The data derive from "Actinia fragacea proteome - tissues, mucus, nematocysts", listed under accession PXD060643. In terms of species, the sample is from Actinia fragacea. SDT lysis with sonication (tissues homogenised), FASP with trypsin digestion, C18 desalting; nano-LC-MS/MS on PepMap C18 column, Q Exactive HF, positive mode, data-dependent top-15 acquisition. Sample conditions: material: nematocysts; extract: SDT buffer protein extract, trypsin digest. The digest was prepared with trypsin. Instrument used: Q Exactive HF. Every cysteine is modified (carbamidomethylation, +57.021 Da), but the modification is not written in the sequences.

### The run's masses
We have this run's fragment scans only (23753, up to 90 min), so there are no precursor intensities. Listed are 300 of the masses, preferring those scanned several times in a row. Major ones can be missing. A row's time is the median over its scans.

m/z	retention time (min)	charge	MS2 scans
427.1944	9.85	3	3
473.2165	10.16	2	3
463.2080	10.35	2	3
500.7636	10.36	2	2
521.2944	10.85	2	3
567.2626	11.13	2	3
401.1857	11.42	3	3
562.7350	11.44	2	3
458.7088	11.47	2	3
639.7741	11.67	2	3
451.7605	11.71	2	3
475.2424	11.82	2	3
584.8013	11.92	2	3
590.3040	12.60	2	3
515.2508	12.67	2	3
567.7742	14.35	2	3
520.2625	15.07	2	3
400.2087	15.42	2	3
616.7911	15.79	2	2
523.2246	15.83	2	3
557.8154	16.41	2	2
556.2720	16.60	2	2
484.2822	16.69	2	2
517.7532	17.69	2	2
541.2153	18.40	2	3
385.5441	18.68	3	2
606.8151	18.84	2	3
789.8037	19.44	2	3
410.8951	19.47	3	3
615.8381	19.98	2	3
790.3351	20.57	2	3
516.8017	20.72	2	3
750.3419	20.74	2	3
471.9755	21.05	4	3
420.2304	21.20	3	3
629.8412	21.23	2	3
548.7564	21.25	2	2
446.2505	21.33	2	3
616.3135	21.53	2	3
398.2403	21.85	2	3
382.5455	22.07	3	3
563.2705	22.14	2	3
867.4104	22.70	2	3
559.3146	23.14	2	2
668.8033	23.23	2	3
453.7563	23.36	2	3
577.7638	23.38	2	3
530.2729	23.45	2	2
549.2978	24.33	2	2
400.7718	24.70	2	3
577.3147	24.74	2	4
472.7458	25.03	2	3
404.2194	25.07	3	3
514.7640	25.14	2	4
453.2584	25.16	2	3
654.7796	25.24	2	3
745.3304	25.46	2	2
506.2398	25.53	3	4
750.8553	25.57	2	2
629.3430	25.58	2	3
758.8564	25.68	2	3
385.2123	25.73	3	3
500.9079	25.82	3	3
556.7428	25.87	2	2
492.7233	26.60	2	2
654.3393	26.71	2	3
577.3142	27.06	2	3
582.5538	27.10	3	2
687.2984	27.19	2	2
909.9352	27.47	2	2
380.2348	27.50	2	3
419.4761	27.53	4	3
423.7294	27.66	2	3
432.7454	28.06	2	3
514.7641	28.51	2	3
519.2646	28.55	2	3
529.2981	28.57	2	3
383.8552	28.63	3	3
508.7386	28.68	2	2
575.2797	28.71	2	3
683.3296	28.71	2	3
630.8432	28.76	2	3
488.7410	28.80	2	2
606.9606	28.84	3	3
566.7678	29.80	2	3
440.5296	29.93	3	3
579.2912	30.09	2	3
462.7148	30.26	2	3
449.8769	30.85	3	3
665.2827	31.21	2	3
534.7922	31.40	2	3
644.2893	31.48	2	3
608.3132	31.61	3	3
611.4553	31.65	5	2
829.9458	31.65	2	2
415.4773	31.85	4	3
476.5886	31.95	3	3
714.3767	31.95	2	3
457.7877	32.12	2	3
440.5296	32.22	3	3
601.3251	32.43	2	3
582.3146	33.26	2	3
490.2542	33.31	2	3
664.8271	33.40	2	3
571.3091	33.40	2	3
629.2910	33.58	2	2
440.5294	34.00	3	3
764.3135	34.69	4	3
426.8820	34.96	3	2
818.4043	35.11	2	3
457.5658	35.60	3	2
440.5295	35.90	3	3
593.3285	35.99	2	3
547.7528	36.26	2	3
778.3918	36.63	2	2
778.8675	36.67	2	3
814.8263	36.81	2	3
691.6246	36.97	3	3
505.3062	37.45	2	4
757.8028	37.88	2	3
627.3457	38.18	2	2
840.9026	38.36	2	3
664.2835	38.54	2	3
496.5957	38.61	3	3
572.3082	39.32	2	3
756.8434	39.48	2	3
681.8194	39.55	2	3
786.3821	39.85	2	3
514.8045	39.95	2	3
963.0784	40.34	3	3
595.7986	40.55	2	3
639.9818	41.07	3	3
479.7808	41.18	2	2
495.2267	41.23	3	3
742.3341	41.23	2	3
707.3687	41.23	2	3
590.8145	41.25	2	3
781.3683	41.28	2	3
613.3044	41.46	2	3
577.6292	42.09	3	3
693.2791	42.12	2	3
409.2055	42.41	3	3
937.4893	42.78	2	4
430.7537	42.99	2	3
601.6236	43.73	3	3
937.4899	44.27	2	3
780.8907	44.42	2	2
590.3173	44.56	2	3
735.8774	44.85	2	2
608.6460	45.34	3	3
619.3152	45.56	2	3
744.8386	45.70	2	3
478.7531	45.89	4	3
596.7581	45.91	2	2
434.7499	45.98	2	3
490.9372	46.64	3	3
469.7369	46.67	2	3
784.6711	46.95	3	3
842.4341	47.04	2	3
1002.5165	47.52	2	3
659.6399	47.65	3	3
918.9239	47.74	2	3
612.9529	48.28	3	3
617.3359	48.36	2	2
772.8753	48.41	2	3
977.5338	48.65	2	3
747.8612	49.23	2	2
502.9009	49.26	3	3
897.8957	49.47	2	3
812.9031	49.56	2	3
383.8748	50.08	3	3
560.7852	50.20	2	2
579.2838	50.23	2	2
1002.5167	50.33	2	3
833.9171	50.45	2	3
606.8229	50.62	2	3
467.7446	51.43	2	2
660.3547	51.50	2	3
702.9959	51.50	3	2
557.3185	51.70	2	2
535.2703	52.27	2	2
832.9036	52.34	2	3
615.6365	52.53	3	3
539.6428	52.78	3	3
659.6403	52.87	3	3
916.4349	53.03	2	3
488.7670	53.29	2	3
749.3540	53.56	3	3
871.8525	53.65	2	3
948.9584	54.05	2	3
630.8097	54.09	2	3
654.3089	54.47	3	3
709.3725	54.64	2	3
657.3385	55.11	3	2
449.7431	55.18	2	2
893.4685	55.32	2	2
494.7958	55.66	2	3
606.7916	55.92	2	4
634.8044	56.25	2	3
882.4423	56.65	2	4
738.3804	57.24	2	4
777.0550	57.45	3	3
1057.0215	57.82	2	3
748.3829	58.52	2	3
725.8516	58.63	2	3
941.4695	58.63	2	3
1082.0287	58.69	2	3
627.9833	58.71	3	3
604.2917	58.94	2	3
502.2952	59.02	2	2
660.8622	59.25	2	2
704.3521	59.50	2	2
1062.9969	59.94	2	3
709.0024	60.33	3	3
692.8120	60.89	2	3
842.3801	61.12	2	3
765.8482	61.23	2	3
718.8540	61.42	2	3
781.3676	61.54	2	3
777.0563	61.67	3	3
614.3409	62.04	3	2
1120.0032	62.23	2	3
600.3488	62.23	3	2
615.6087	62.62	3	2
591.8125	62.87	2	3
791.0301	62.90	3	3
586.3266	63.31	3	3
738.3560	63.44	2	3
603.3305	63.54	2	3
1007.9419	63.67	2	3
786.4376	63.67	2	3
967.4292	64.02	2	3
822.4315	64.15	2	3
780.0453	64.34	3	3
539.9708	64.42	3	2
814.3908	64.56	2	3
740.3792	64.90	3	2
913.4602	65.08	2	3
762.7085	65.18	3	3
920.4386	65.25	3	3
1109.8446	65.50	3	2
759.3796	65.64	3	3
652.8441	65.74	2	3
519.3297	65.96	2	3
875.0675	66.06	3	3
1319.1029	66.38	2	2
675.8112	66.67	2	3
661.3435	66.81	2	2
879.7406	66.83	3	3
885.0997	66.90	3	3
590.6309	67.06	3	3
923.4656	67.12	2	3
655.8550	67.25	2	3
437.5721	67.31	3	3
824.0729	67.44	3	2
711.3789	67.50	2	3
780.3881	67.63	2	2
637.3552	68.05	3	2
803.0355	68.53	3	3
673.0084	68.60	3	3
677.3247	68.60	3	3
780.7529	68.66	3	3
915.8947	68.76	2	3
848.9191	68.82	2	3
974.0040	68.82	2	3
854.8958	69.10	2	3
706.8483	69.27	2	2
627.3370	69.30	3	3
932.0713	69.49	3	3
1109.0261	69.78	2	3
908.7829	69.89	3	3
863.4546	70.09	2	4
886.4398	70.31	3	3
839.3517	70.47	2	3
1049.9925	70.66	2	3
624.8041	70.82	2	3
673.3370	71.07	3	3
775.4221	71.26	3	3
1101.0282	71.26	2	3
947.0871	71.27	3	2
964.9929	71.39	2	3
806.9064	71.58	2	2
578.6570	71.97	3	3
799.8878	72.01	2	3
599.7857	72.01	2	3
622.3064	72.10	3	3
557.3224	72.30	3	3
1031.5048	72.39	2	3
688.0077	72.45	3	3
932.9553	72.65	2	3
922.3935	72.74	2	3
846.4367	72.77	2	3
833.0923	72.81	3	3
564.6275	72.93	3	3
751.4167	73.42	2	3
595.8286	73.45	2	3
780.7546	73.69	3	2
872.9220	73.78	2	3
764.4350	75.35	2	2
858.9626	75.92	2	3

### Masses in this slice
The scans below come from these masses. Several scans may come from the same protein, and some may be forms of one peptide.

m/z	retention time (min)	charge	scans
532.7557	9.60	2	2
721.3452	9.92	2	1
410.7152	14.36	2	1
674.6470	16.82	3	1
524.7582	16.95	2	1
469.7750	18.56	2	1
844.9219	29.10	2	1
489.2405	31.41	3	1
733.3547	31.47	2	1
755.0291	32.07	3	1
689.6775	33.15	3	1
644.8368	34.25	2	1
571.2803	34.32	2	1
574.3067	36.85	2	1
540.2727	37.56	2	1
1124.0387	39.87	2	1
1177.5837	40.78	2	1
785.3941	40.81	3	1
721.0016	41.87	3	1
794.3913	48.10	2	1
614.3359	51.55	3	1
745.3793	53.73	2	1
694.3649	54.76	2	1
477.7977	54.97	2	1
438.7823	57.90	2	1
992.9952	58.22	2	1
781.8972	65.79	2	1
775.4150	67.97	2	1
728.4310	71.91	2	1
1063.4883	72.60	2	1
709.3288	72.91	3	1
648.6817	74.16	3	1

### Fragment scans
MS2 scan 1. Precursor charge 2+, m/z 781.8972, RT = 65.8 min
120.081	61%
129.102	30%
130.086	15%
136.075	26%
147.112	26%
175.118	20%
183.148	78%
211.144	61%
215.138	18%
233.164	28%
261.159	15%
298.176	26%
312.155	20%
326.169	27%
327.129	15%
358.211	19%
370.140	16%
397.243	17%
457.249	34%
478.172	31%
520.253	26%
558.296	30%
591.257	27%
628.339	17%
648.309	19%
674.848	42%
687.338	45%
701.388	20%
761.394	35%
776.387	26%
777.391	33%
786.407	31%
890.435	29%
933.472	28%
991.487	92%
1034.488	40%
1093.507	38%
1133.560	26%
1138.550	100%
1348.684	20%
Top candidate: VDPLFTELQNCVK
Confidence: very strong
Ion assignments: y9 (1138.550), y8 (991.487), F immonium (120.081), y11 2+ (674.848), y6 (761.394), y1-H2O (129.102), y7 (890.435), internal DPL (326.169), y1 (147.112), y4 (520.253), b3 (312.155), internal PLFTEL (701.388), y11 (1348.684), y5 (648.309), internal PLF (358.211), y1-NH3 (130.086)
Probable second peptide in the scan: CTFSIPNDGSAVCFVETPQGR, charge 3, m/z 781.36; its peaks: y1 (175.118), y4 (457.249), y5 (558.296), y6 (687.338), y7 (786.407), y8 (933.472), y9 (1093.507)

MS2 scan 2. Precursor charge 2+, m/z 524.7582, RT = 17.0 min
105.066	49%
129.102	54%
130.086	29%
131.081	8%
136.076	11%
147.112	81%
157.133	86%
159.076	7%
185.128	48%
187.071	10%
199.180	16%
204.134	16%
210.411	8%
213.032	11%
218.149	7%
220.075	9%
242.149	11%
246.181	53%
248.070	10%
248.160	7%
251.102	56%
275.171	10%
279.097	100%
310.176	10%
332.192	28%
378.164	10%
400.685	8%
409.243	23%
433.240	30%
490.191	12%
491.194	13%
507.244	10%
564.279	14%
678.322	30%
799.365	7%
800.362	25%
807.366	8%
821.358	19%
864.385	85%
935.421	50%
Top candidate: LAGENMTGAGK
Confidence: very strong
Ion assignments: a2 (157.133), y9 (864.385), y1 (147.112), y1-H2O (129.102), y10 (935.421), b2 (185.128), y5 (433.240), y7 (678.322), y1-NH3 (130.086), y4 (332.192), y2 (204.134), y6 (564.279), b3 (242.149), internal GE (187.071), y3 (275.171), internal TG-CO (131.081), y8 (807.366), internal TG (159.076)

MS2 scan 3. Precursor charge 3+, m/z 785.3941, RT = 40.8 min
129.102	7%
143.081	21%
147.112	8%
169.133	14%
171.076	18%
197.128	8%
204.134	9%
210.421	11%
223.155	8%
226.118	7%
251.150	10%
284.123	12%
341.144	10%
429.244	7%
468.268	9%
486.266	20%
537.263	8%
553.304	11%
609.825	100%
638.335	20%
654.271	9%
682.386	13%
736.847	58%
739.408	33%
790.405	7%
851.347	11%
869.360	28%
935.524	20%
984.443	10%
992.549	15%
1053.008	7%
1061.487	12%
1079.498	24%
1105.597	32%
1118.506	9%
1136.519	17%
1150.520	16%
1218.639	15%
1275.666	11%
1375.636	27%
Top candidate: GP[+15.9949]P[+15.9949]GPTGDTGPIGP[+15.9949]P[+15.9949]GPVGPVGPQGK
Confidence: moderate
Ion assignments: y13 2+ (609.825), y8 (739.408), y12 (1105.597), b10 (869.360), b12 (1079.498), a2 (143.081), y10 (935.524), y5 (486.266), y14 2+ (638.335), b2 (171.076), b13 (1136.519), y11 (992.549), y13 (1218.639), internal PV-CO (169.133), y7 (682.386), b3 (284.123), b12-H2O (1061.487), y12 2+ (553.304), y14 (1275.666), b10-H2O (851.347), b4 (341.144), y2 (204.134), b13-H2O (1118.506), y10 2+ (468.268), y1 (147.112), internal P[+15.9949]P[+15.9949]GPVG (537.263), internal PV (197.128), y1-H2O (129.102), y4 (429.244), internal PQ (226.118)

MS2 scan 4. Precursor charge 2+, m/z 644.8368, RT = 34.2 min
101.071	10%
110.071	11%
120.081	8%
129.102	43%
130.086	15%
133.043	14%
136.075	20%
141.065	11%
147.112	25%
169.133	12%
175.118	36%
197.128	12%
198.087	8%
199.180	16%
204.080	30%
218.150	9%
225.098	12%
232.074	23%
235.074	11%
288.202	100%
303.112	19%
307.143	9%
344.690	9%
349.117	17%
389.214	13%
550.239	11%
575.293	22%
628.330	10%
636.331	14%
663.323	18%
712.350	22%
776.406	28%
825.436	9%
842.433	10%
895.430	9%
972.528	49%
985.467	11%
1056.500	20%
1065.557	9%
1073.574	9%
Top candidate: QSTPVLLQCSR
Confidence: very strong
Ion assignments: y8 (972.528), y1 (175.118), y6 (776.406), y5 (663.323), C(cam) immonium (133.043), y4 (550.239), a1 (101.071), y9 (1073.574), b2-H2O (198.087)

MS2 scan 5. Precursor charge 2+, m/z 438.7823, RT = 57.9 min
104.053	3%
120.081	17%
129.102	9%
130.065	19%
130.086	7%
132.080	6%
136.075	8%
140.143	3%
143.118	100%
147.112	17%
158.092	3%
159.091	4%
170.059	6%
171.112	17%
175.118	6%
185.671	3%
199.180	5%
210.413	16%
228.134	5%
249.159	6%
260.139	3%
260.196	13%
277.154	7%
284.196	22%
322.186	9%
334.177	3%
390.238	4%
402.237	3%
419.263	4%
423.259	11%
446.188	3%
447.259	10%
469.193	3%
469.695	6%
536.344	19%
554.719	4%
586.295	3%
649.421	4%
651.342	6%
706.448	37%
Top candidate: GLGILYLK
Confidence: very strong
Ion assignments: a2 (143.118), y6 (706.448), internal LGI (284.196), y4 (536.344), y1 (147.112), b2 (171.112), y2 (260.196), y3 (423.259), internal GILY (447.259), y1-H2O (129.102), Y immonium (136.075), y1-NH3 (130.086), internal LY (277.154), internal LY-CO (249.159), b3 (228.134), internal ILY (390.238), y5 (649.421)

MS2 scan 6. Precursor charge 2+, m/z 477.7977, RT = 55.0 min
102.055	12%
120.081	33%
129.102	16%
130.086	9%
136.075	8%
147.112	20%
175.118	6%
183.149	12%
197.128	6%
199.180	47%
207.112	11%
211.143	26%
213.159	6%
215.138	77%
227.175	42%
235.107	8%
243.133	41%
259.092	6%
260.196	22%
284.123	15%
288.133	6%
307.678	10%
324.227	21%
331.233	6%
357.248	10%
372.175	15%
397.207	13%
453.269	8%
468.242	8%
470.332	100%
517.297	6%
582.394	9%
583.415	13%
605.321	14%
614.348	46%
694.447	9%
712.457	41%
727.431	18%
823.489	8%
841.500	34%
Top candidate: LEEIPLLK
Confidence: very strong
Ion assignments: y4 (470.332), a2 (215.138), internal LL-CO (199.180), internal LL (227.175), b2 (243.133), y6 (712.457), y7 (841.500), internal IP (211.143), y2 (260.196), internal IPL (324.227), y1 (147.112), y1-H2O (129.102), b3 (372.175), y5 (583.415), E immonium (102.055), internal IP-CO (183.149), y1-NH3 (130.086), y6-H2O (694.447), internal EIPL (453.269), y7-H2O (823.489), internal EE (259.092)

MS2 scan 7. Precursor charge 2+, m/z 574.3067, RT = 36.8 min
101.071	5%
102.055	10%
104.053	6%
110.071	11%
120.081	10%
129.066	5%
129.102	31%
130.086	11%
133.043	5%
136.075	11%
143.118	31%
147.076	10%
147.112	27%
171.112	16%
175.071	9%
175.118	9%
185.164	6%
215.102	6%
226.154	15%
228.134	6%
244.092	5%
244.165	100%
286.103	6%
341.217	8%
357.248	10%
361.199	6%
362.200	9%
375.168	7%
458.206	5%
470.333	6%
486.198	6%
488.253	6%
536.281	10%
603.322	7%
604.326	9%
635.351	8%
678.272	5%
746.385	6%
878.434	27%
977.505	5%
Top candidate: SSEM[+15.9949]NILIPK
Confidence: very strong
Ion assignments: y2 (244.165), y1-H2O (129.102), y1 (147.112), y2-H2O (226.154), y1-NH3 (130.086), y3 (357.248), E immonium (102.055), a2 (147.076), b2 (175.071), internal NIL (341.217), internal M[+15.9949]NI (375.168), b3-H2O (286.103), y4 (470.333), M immonium (104.053), internal M[+15.9949]NIL (488.253), b6 (678.272)

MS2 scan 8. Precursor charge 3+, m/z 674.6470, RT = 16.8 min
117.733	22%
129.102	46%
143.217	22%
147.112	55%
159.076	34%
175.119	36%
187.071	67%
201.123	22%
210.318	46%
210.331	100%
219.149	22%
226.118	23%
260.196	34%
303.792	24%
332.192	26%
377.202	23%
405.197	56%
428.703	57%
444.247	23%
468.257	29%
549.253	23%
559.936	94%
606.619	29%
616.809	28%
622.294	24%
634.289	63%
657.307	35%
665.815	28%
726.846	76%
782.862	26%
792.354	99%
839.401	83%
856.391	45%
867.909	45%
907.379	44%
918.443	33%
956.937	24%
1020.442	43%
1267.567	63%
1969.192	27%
Top candidate: GETGPQGKP[+15.9949]GPSGPP[+15.9949]GM[+15.9949]P[+15.9949]GPR
Confidence: very weak
Not ruled out: GETGPQGKP[+15.9949]GPSGPP[+15.9949]GMP[+15.9949]GP[+15.9949]R - very weak
Ion assignments (first sequence): y17 2+ (839.401), y15 2+ (726.846), b2 (187.071), y13 2+ (634.289), y13 (1267.567), y8 2+ (428.703), y8 (856.391), y18 2+ (867.909), y1 (175.119), a2 (159.076), y19 2+ (918.443), y11 2+ (549.253)

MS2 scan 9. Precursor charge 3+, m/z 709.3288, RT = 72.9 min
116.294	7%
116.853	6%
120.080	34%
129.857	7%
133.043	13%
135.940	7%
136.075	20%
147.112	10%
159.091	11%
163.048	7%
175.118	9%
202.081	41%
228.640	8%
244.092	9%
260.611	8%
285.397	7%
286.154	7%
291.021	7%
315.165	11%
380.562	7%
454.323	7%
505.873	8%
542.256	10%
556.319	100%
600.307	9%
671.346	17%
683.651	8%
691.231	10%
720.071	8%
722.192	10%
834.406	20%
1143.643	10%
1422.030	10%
Top candidate: SNIWVAGDAACFYDPNLGR
Confidence: strong
Ion assignments: y5 (556.319), b2 (202.081), F immonium (120.080), Y immonium (136.075), y7 (834.406), b6 (671.346), C(cam) immonium (133.043), W immonium (159.091), b3 (315.165), internal AGD (244.092), y1 (175.118), b5 (600.307), internal WV (286.154)

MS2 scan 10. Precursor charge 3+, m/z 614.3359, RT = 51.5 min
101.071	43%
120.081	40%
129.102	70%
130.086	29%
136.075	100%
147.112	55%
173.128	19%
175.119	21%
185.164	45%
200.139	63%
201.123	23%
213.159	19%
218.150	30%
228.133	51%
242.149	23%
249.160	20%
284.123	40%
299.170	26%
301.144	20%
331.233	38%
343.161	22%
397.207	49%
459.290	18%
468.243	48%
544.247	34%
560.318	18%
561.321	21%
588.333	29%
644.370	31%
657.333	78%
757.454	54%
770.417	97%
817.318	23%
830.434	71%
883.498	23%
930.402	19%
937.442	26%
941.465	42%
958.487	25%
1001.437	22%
Top candidate: KWNDLILQNQEQLAK
Confidence: very strong
Ion assignments: b6 (770.417), b5 (657.333), y7 (830.434), y1-H2O (129.102), y2-H2O (200.139), y1 (147.112), Q immonium (101.071), y8-NH3 (941.465), y3 (331.233), b4 (544.247), y2 (218.150), y5 (588.333), y1-NH3 (130.086), y8 (958.487), b7 (883.498), y2-NH3 (201.123), internal NDL (343.161), y4 (459.290)

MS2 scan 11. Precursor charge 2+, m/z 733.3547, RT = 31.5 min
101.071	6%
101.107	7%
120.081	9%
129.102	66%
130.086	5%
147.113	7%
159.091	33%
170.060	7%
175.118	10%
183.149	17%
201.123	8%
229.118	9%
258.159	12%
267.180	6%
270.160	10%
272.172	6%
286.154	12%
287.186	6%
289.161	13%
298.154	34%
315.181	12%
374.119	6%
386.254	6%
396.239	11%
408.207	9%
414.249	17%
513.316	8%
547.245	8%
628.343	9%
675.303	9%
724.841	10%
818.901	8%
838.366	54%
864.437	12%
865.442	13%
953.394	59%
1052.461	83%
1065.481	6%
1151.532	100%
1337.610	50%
Top candidate: KWVVDYQEENR
Confidence: very strong
Ion assignments: y9 (1151.532), y8 (1052.461), y7 (953.394), y6 (838.366), y10 (1337.610), b2-NH3 (298.154), W immonium (159.091), b3 (414.249), y2 (289.161), b2 (315.181), internal WV-CO (258.159), internal WV (286.154), b3-H2O (396.239), y1 (175.118), p-NH3 2+ (724.841), b5 (628.343), y5 (675.303), b4 (513.316), y4 (547.245), a1 (101.107), a3 (386.254), Q immonium (101.071), a2 (287.186)

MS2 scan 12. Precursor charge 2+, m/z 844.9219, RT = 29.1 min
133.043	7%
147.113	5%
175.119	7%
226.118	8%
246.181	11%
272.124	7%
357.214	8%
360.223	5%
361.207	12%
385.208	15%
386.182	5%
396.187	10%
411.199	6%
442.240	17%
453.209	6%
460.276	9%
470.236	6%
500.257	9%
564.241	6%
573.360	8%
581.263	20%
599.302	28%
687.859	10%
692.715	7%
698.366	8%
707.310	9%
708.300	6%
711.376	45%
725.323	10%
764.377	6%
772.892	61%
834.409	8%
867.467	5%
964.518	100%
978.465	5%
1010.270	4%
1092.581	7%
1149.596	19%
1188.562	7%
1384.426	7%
Top candidate: GSP[+15.9949]GPQGQPGVP[+15.9949]GVP[+15.9949]GPR
Confidence: moderate
Ion assignments: y10 (964.518), y16 2+ (772.892), y7 (711.376), internal P[+15.9949]GPQGQ (581.263), y12 (1149.596), y4 (442.240), b8 (725.323), internal P[+15.9949]GPQ (396.187), y14 2+ (687.859), b8-H2O (707.310), internal PQ (226.118), y11 (1092.581), y1 (175.119), y16-NH3 2+ (764.377), b8-NH3 (708.300), internal PQGQ (411.199), internal P[+15.9949]GPQG (453.209), y9 (867.467), b11 (978.465)

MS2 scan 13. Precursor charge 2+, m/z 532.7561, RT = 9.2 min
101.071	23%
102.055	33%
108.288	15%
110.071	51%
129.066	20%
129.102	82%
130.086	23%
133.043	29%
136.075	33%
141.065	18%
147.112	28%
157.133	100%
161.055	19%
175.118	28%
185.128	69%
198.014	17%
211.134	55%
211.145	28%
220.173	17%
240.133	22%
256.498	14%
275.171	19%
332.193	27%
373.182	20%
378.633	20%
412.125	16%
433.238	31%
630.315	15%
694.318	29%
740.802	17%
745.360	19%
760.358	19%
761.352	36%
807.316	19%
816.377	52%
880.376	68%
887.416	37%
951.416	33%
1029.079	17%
Compared with scan 2, the neutral mass is about 16.00 Da heavier. Recurring here: scan 2's b2, y1, y3, y4 and y5. Moved by the same mass: that scan's y7 to 694.318, y9 to 880.376, y10 to 951.416.
Top candidate: LAGENM[+15.9949]TGAGK
Confidence: very strong
Ion assignments: a2 (157.133), y1-H2O (129.102), b2 (185.128), y9 (880.376), y9-CH4SO (816.377), y10-CH4SO (887.416), y10 (951.416), E immonium (102.055), y5 (433.238), y7 (694.318), y1 (147.112), y4 (332.193), y1-NH3 (130.086), y3 (275.171), y7-CH4SO (630.315)

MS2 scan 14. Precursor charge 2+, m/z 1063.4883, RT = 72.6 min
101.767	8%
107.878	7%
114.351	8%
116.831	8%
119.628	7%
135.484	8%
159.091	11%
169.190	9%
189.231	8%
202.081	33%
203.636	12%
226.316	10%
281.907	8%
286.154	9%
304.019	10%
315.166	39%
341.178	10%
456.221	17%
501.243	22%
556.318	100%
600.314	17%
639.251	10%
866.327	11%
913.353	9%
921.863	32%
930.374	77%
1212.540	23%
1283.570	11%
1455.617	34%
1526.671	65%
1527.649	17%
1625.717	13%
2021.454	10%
Same neutral mass as scan 9, in a different charge state and at about the same time. Shared peaks include scan 9's b2, b3, b5 and y5.
Top candidate: SNIWVAGDAACFYDPNLGR
Confidence: strong
Ion assignments: y5 (556.318), y14 (1526.671), b3 (315.166), b13 (1455.617), b2 (202.081), y10 (1212.540), b4 (501.243), b5 (600.314), y15 (1625.717), W immonium (159.091), y11 (1283.570), internal WV (286.154)

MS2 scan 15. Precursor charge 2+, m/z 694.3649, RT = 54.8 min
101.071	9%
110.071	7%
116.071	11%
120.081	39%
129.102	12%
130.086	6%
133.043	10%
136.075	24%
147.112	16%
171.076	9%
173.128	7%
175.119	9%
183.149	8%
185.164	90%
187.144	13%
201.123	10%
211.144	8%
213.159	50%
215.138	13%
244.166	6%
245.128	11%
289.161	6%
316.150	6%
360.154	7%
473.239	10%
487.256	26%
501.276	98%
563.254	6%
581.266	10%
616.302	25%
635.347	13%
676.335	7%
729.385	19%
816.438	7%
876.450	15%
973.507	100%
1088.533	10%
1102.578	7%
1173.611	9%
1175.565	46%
Top candidate: VISDPFIDPSAAR
Confidence: very strong
Ion assignments: y9 (973.507), y5 (501.276), a2 (185.164), b2 (213.159), y11 (1175.565), F immonium (120.081), y9 2+ (487.256), y6 (616.302), y7 (729.385), y8 (876.450), internal PF (245.128), internal IS (201.123), internal DPFI (473.239), y10 (1088.533), y1 (175.119), internal IS-CO (173.128), internal DPF (360.154), internal ISD (316.150)

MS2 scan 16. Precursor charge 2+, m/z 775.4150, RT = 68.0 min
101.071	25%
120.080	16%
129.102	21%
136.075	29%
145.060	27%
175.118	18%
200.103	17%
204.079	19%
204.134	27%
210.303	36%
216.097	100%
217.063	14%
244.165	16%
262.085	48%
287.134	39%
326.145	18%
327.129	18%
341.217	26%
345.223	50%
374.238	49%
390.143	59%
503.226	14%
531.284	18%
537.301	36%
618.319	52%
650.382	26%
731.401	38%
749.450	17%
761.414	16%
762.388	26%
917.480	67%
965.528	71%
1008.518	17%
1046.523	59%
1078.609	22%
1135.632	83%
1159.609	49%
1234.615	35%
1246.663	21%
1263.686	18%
Top candidate: SGAAQGISEVLYGLGK
Confidence: very strong
Ion assignments: b3 (216.097), y11 (1135.632), y9 (965.528), y4 (374.238), b4 (287.134), y5 (537.301), Y immonium (136.075), b2 (145.060), y2 (204.134), y6 (650.382), Q immonium (101.071), y10 (1078.609), y1-H2O (129.102), y12-NH3 (1246.663), y12 (1263.686), internal AQ (200.103), y7 (749.450)

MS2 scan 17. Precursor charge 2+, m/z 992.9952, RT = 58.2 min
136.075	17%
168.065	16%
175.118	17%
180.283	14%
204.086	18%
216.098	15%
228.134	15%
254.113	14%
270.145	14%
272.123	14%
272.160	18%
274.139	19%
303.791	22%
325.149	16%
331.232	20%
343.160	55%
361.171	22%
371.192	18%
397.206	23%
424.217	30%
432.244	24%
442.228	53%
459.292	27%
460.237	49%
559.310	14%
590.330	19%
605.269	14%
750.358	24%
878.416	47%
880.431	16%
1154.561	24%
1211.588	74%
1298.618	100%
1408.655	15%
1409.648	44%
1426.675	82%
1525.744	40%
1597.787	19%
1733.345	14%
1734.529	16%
Top candidate: VSTTAVQSGYIQCMGAALK
Confidence: very strong
Ion assignments: y12 (1298.618), y13 (1426.675), y11 (1211.588), b5-H2O (442.228), b5 (460.237), y8 (878.416), y13-NH3 (1409.648), y14 (1525.744), y5 (459.292), y7 (750.358), y10 (1154.561), a5 (432.244), internal STTA (361.171), y3 (331.232), y6 (590.330), internal TTA (274.139), internal TAV (272.160), b4-H2O (371.192), Y immonium (136.075), y13-H2O (1408.655), internal VQ (228.134), internal QS (216.098), b6 (559.310), b3-H2O (270.145)

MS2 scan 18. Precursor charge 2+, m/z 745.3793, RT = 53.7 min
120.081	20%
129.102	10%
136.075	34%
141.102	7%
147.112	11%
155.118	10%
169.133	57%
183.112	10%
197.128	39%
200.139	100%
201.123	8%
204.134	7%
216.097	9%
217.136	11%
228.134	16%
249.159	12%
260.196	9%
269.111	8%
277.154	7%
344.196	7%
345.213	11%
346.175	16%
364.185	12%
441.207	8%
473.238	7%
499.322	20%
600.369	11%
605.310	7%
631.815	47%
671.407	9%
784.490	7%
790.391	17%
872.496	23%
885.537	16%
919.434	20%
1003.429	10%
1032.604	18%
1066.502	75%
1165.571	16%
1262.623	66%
Top candidate: unknown

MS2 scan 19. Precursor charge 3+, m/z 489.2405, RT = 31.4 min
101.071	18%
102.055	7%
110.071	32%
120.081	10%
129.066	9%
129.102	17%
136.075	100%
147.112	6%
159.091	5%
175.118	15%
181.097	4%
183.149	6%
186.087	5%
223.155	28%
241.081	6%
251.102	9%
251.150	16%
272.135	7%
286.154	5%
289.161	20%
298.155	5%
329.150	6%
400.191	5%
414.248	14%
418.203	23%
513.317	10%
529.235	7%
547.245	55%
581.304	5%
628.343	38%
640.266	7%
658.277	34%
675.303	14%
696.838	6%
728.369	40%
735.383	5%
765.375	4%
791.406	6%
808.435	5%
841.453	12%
The same neutral mass as scan 11, in a different charge state and at about the same time. Recurring here: scan 11's b3, b4, b5, y1, y2, y4 and y5.
Top candidate: KWVVDYQEENR
Confidence: very strong
Ion assignments: Y immonium (136.075), y4 (547.245), b5 (628.343), y5-NH3 (658.277), y3 (418.203), y2 (289.161), Q immonium (101.071), y1 (175.118), y5 (675.303), b3 (414.248), b4 (513.317), E immonium (102.055), y4-H2O (529.235), y2-NH3 (272.135), b6 (791.406), y5-H2O 2+ (329.150), internal WV (286.154), W immonium (159.091), y3-H2O (400.191), b2-NH3 (298.155)

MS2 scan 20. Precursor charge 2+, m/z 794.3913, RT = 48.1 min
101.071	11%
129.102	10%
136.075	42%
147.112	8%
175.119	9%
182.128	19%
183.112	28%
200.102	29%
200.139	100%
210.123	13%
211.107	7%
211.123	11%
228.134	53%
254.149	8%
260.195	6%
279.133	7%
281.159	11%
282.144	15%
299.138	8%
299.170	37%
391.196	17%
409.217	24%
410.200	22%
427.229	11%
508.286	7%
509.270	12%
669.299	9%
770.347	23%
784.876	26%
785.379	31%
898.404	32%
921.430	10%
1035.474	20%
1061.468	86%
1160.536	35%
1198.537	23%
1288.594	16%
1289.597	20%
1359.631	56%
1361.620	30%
Top candidate: QVAQVYQTMEFSR as its M+1 isotope
Confidence: very strong
Ion assignments: a2 (200.139), y8 (1061.468), y11 (1359.631), b2 (228.134), Y immonium (136.075), b3 (299.170), y9 (1160.536), y7 (898.404), p-H2O 2+ isotope (785.379), internal AQ (200.102), p-H2O 2+ (784.876), y3 (409.217), y6 (770.347), b4-NH3 (410.200), y10 isotope (1289.597), internal QVY (391.196), y10 (1288.594), b3-NH3 (282.144), b2-H2O (210.123), b5-NH3 (509.270), a1 (101.071), b4 (427.229), b3-H2O (281.159), y5 (669.299), y1 (175.119), b2-NH3 (211.107), b5-H2O (508.286)

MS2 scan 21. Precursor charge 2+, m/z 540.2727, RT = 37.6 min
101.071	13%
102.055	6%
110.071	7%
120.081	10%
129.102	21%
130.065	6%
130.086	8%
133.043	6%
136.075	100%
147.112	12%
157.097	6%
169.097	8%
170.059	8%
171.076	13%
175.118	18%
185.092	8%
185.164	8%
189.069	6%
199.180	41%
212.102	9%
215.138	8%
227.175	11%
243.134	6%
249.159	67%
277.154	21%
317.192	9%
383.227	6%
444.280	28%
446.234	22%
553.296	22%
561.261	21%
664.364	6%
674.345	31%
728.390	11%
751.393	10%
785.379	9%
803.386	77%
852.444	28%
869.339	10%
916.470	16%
Top candidate: YLELDEAAR
Confidence: very strong
Ion assignments: Y immonium (136.075), y7 (803.386), a2 (249.159), y6 (674.345), y4 (446.234), b2 (277.154), y5 (561.261), y1 (175.118), y8 (916.470), y7-H2O (785.379), y3 (317.192), internal LE-CO (215.138), E immonium (102.055), internal LE (243.134)

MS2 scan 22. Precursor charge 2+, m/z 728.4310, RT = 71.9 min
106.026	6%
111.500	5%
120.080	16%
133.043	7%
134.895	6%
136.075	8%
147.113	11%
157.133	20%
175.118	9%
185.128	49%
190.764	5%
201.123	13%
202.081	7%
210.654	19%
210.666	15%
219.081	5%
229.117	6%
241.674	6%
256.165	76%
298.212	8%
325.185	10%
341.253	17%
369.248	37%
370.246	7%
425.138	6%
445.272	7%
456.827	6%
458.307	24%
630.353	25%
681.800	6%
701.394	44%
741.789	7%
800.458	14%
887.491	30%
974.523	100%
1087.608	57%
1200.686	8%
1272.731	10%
Top candidate: ALAILSSVAGDALVR
Confidence: very strong
Ion assignments: y10 (974.523), b3 (256.165), y11 (1087.608), b2 (185.128), y7 (701.394), b4 (369.248), y9 (887.491), y6 (630.353), y4 (458.307), a2 (157.133), a4 (341.253), y8 (800.458), internal LS (201.123), y1 (175.118), y12 (1200.686), internal LAI (298.212), y3-NH3 (370.246)

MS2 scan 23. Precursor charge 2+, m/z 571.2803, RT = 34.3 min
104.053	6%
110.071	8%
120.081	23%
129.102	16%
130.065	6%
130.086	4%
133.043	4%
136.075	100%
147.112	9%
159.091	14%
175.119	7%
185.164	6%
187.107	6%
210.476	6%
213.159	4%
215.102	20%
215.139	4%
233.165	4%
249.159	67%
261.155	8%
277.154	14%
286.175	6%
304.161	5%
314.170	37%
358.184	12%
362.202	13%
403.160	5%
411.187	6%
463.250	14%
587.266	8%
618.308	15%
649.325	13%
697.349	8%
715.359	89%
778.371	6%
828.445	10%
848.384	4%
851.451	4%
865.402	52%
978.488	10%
Top candidate: YLSEWTTNK
Confidence: very strong
Ion assignments: Y immonium (136.075), a2 (249.159), y7 (865.402), y1-H2O (129.102), b2 (277.154), W immonium (159.091), y4 (463.250), y3 (362.202), y5 (649.325), y8 (978.488), y1 (147.112), y2 (261.155), y6 (778.371), internal SEW (403.160), y1-NH3 (130.086), y7-NH3 (848.384)

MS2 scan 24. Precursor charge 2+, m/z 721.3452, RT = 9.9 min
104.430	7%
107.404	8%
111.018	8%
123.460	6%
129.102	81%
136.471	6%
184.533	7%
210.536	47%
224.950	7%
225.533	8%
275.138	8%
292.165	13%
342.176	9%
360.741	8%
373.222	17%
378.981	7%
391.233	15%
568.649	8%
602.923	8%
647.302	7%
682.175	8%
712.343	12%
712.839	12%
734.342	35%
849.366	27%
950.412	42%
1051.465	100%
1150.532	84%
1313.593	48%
Top candidate: no confident match

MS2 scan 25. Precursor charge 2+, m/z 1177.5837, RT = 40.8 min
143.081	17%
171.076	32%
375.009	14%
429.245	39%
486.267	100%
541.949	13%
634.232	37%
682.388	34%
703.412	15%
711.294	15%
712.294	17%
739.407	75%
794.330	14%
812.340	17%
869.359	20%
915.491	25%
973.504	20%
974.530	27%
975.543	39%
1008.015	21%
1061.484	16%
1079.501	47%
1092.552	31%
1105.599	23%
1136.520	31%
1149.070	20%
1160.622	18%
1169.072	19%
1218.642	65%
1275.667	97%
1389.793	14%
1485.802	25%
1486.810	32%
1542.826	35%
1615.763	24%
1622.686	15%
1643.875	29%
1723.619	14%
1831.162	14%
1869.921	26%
Top candidate: GP[+15.9949]P[+15.9949]GPTGDTGPIGP[+15.9949]P[+15.9949]GPVGPVGPQGK
Confidence: very weak
Ion assignments: y5 (486.267), y14 (1275.667), y8 (739.407), y13 (1218.642), b12 (1079.501), y4 (429.245), y17 (1542.826), y7 (682.388), y16 isotope (1486.810), b2 (171.076), b13 (1136.520), y24 2+ (1092.552), y18 (1643.875), y16 (1485.802), b18 (1615.763), y12 (1105.599), b10 (869.359), y25 2+ (1149.070), p-NH3 2+ (1169.072), b9 (812.340), a2 (143.081), b12-H2O (1061.484), b8 (711.294), b9-H2O (794.330)

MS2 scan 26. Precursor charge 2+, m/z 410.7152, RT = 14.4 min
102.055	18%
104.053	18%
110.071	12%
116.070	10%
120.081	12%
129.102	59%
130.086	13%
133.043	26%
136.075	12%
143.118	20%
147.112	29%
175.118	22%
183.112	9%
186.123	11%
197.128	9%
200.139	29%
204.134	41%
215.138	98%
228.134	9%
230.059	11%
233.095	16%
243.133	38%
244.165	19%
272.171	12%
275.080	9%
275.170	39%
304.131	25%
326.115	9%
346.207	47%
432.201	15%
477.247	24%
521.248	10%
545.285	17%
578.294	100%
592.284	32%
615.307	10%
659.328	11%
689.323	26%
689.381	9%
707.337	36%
Top candidate: LETMAAGK
Confidence: very strong
Ion assignments: y6 (578.294), a2 (215.138), y1-H2O (129.102), y4 (346.207), y2 (204.134), y3 (275.170), b2 (243.133), y7 (707.337), y1 (147.112), y7-H2O (689.323), internal TMA (304.131), y5 (477.247), E immonium (102.055), M immonium (104.053), internal TM (233.095), y1-NH3 (130.086), y2-H2O (186.123)

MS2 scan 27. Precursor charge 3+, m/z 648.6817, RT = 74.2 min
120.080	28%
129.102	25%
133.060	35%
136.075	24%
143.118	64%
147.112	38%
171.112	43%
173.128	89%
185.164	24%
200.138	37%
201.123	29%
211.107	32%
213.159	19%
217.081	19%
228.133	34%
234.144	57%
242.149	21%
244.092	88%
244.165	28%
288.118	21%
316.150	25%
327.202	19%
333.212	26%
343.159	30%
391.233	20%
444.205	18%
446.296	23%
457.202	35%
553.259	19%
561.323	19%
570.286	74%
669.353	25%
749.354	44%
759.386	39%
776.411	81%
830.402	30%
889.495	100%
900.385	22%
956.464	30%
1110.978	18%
Top candidate: DQVNIVTDAVLQSDLVSK
Confidence: very strong
Ion assignments: y8 (889.495), internal VT-CO (173.128), b2 (244.092), y7 (776.411), b5 (570.286), internal AV-CO (143.118), y2 (234.144), internal AV (171.112), y7-NH3 (759.386), y1 (147.112), internal QV-CO (200.138), b4 (457.202), internal QV (228.133), b3 (343.159), b9 (956.464), internal VT (201.123), y3 (333.212), internal VTD (316.150), y1-H2O (129.102), b6 (669.353), internal IV-CO (185.164), y4 (446.296), internal TDA (288.118), internal LQ (242.149), b5-NH3 (553.259), internal VNI (327.202), internal IV (213.159), y5 (561.323), internal TD (217.081), internal LQSD (444.205)

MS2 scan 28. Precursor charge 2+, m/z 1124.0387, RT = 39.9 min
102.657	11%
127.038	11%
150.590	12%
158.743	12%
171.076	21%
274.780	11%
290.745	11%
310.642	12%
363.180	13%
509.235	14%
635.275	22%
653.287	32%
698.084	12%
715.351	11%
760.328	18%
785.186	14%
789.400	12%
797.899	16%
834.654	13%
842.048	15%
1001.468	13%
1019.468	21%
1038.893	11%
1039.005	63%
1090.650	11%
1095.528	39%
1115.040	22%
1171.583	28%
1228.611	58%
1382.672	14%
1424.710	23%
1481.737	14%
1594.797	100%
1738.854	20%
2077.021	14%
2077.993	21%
Top candidate: GP[+15.9949]P[+15.9949]GP[+15.9949]AGAP[+15.9949]GPVGP[+15.9949]P[+15.9949]GVQGIQGMR
Confidence: weak
Ion assignments: y16 (1594.797), y22 2+ (1039.005), y12 (1228.611), y23 2+ (1095.528), b8 (653.287), y11 (1171.583), y14 (1424.710), p-H2O 2+ (1115.040), b8-H2O (635.275), b12 (1019.468), b2 (171.076), b20-H2O (1738.854), y16 2+ (797.899), y15 (1481.737), y22 (2077.021), y3 (363.180), b12-H2O (1001.468), y7 (789.400)

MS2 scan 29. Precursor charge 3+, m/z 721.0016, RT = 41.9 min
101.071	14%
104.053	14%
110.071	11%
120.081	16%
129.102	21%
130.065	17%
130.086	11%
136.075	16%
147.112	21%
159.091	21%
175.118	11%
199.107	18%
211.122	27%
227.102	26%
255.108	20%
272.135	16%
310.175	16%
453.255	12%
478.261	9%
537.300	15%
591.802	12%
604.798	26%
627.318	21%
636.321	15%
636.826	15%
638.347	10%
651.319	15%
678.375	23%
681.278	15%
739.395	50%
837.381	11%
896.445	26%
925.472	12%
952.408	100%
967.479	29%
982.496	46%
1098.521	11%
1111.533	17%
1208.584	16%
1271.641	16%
Top candidate: DRPPGQEGDPEGWTTVQYK as its M+1 isotope
Confidence: very strong
Ion assignments: b9 (952.408), y6 (739.395), y8 (982.496), internal PE (227.102), y10 2+ (604.798), y1 (147.112), y1-H2O (129.102), W immonium (159.091), b2-NH3 (255.108), internal PE-CO (199.107), y9 (1111.533), y2 (310.175), Y immonium (136.075), y10 (1208.584), b2 (272.135), b6 (651.319), y4 (537.300), Q immonium (101.071), y7 (925.472), b8 (837.381), y1-NH3 (130.086), y5 (638.347)

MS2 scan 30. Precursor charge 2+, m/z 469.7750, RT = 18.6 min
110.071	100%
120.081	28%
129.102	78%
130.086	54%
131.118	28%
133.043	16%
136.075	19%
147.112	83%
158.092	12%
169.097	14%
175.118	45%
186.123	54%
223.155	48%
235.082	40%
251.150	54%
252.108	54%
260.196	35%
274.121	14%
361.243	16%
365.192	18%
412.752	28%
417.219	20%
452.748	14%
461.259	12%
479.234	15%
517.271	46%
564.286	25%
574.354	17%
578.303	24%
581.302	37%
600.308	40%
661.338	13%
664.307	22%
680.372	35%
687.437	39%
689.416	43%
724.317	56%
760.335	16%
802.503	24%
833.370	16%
Top candidate: NHLNVTLK
Confidence: very strong
Ion assignments: H immonium (110.071), y1 (147.112), y1-H2O (129.102), y1-NH3 (130.086), b2 (252.108), b2-NH3 (235.082), y6 (687.437), y2 (260.196), y7 2+ (412.752), b5 (578.303), b3 (365.192), y5 (574.354), y3 (361.243), b4 (479.234), b6-H2O (661.338), p-NH3 2+ (461.259)
Probable second peptide in the scan: HLTTGAVLK, charge 2, m/z 470.29; its peaks: b2 (251.150), b6 (581.302), b7 (680.372), y7 (689.416), y8 (802.503)

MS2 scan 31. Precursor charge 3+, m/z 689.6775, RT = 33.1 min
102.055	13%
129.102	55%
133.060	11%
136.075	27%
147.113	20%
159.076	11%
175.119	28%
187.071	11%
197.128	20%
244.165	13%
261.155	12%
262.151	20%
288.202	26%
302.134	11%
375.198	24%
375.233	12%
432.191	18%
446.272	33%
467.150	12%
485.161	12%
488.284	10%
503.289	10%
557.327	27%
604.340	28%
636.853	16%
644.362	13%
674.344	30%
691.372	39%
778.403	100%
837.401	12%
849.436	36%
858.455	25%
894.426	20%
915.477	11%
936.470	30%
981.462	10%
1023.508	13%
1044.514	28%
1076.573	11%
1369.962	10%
Top candidate: KVTDISVDGESSASSTQLSR
Confidence: very strong
Ion assignments: y7 (778.403), y6 (691.372), y8 (849.436), y9 (936.470), y6-NH3 (674.344), y5 (604.340), y1 (175.119), b10 (1044.514), b5 (557.327), b8 (858.455), b18-H2O 2+ (894.426), y2 (262.151), y10 (1023.508), b6 (644.362), E immonium (102.055), y3 (375.233), internal SVD (302.134), internal SA (159.076), internal GE (187.071), b9 (915.477), y4 (503.289)

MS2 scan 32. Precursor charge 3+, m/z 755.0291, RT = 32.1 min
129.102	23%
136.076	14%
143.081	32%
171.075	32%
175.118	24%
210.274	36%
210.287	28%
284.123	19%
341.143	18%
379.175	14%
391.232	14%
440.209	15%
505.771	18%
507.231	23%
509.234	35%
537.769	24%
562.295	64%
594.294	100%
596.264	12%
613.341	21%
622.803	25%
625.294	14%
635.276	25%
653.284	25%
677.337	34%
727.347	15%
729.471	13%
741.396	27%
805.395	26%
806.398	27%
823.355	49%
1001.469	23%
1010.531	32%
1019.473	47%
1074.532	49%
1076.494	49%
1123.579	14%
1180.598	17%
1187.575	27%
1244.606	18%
Top candidate: GP[+15.9949]P[+15.9949]GP[+15.9949]AGAP[+15.9949]GPVGP[+15.9949]P[+15.9949]GVQGIQGM[+15.9949]R
Confidence: moderate
Ion assignments: y11 2+ (594.294), y11-CH4SO 2+ (562.295), b13 (1076.494), y10 (1074.532), b10 (823.355), b12 (1019.473), y6 (677.337), y10-CH4SO (1010.531), a2 (143.081), b2 (171.075), y11 (1187.575), y7-CH4SO (741.396), y7 (805.395), y12 2+ (622.803), b8-H2O (635.276), b8 (653.284), y1 (175.118), y10 2+ (537.769), b12-H2O (1001.469), y4 (507.231), y6-CH4SO (613.341), b3 (284.123), y12 (1244.606), y10-CH4SO 2+ (505.771), b4 (341.143), y12-CH4SO (1180.598), y3 (379.175), y11-CH4SO (1123.579), a8 (625.294)

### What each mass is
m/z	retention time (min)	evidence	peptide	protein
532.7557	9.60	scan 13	LAGENM[+15.9949]TGAGK	Apoptosis-inducing factor 1, mitochondrial-like (A0A6P8I7A9)
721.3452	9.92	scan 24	unassigned	-
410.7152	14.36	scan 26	LETMAAGK	Adenylyl cyclase-associated protein (A0A6P8HGA7)
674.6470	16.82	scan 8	GETGPQGKP[+15.9949]GPSGPP[+15.9949]GM[+15.9949]P[+15.9949]GPR (only a guess)	Collagen alpha-1(I) chain-like (A0A6P8J9T5), if the peptide is right
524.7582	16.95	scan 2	LAGENMTGAGK	Apoptosis-inducing factor 1, mitochondrial-like (A0A6P8I7A9)
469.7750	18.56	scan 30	NHLNVTLK	Eukaryotic translation initiation factor 3 subunit A (A0A6P8H2E0)
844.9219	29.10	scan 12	GSP[+15.9949]GPQGQPGVP[+15.9949]GVP[+15.9949]GPR (uncertain)	Collagen alpha-1(I) chain-like (A0A6P8J9T5), if the peptide is right
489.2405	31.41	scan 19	KWVVDYQEENR	Adenylyl cyclase-associated protein (A0A6P8HGA7)
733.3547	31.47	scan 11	KWVVDYQEENR	Adenylyl cyclase-associated protein (A0A6P8HGA7)
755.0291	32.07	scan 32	GP[+15.9949]P[+15.9949]GP[+15.9949]AGAP[+15.9949]GPVGP[+15.9949]P[+15.9949]GVQGIQGM[+15.9949]R (uncertain)	Collagen alpha-1(I) chain-like (A0A6P8J9T5), if the peptide is right
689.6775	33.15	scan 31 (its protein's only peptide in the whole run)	KVTDISVDGESSASSTQLSR	28 kDa heat- and acid-stable phosphoprotein-like (A0A6P8I5Y7) (rests on one peptide)
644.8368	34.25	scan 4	QSTPVLLQCSR	EIF-2-alpha kinase activator GCN1-like (A0A6P8H2I4)
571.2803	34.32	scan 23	YLSEWTTNK	Apoptosis-inducing factor 1, mitochondrial-like (A0A6P8I7A9)
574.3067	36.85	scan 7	SSEM[+15.9949]NILIPK	Adenylyl cyclase-associated protein (A0A6P8HGA7)
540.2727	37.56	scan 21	YLELDEAAR	Eukaryotic translation initiation factor 3 subunit A (A0A6P8H2E0)
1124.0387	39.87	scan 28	GP[+15.9949]P[+15.9949]GP[+15.9949]AGAP[+15.9949]GPVGP[+15.9949]P[+15.9949]GVQGIQGMR (only a guess)	Collagen alpha-1(I) chain-like (A0A6P8J9T5), if the peptide is right
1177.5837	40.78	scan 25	GP[+15.9949]P[+15.9949]GPTGDTGPIGP[+15.9949]P[+15.9949]GPVGPVGPQGK (only a guess)	Collagen alpha-1(I) chain-like (A0A6P8J9T5), if the peptide is right
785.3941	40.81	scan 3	GP[+15.9949]P[+15.9949]GPTGDTGPIGP[+15.9949]P[+15.9949]GPVGPVGPQGK (uncertain)	Collagen alpha-1(I) chain-like (A0A6P8J9T5), if the peptide is right
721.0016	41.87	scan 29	DRPPGQEGDPEGWTTVQYK as its M+1 isotope	Eukaryotic translation initiation factor 3 subunit A (A0A6P8H2E0)
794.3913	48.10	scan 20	QVAQVYQTMEFSR as its M+1 isotope	Eukaryotic translation initiation factor 3 subunit A (A0A6P8H2E0)
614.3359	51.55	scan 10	KWNDLILQNQEQLAK	Succinate-semialdehyde dehydrogenase (A0A6P8IHX6)
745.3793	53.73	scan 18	unassigned	-
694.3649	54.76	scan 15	VISDPFIDPSAAR	EIF-2-alpha kinase activator GCN1-like (A0A6P8H2I4)
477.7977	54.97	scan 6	LEEIPLLK	Eukaryotic translation initiation factor 3 subunit A (A0A6P8H2E0)
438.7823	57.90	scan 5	GLGILYLK	EIF-2-alpha kinase activator GCN1-like (A0A6P8H2I4)
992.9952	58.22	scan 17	VSTTAVQSGYIQCMGAALK	EIF-2-alpha kinase activator GCN1-like (A0A6P8H2I4)
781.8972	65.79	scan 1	VDPLFTELQNCVK	EIF-2-alpha kinase activator GCN1-like (A0A6P8H2I4)
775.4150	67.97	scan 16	SGAAQGISEVLYGLGK	EIF-2-alpha kinase activator GCN1-like (A0A6P8H2I4)
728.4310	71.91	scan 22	ALAILSSVAGDALVR	EIF-2-alpha kinase activator GCN1-like (A0A6P8H2I4)
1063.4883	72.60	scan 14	SNIWVAGDAACFYDPNLGR	Apoptosis-inducing factor 1, mitochondrial-like (A0A6P8I7A9)
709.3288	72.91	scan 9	SNIWVAGDAACFYDPNLGR	Apoptosis-inducing factor 1, mitochondrial-like (A0A6P8I7A9)
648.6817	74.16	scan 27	DQVNIVTDAVLQSDLVSK	Succinate-semialdehyde dehydrogenase (A0A6P8IHX6)

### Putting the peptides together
- Scans 1, 4, 5, 15, 16, 17 and 22: 7 peptides of EIF-2-alpha kinase activator GCN1-like (LOC116287287, A0A6P8H2I4, Actinia tenebrosa). These scans cover residues 222-232, 422-440, 1226-1238, 1411-1418, 1718-1733, 2096-2110 and 2384-2396 of its 2677 residues.
- Scans 2, 9, 13, 14 and 23: 3 peptides of Apoptosis-inducing factor 1, mitochondrial-like (LOC116299883, A0A6P8I7A9, Actinia tenebrosa). These scans cover residues 363-371, 447-465 and 480-490 of its 634 residues.
- Scans 6, 20, 21, 29 and 30: 5 peptides of Eukaryotic translation initiation factor 3 subunit A (LOC116287107, A0A6P8H2E0, Actinia tenebrosa). These scans cover residues 205-212, 343-351, 442-454, 704-711 and 1174-1192 of its 1192 residues.
- Scans 7, 11, 19 and 26: 3 peptides of Adenylyl cyclase-associated protein (LOC116292297, A0A6P8HGA7, Actinia tenebrosa). These scans cover residues 19-26, 316-326 and 421-430 of its 461 residues.
- Scans 10 and 27: 2 peptides of Succinate-semialdehyde dehydrogenase (LOC116301406, A0A6P8IHX6, Actinia tenebrosa). These scans cover residues 86-100 and 222-239 of its 497 residues.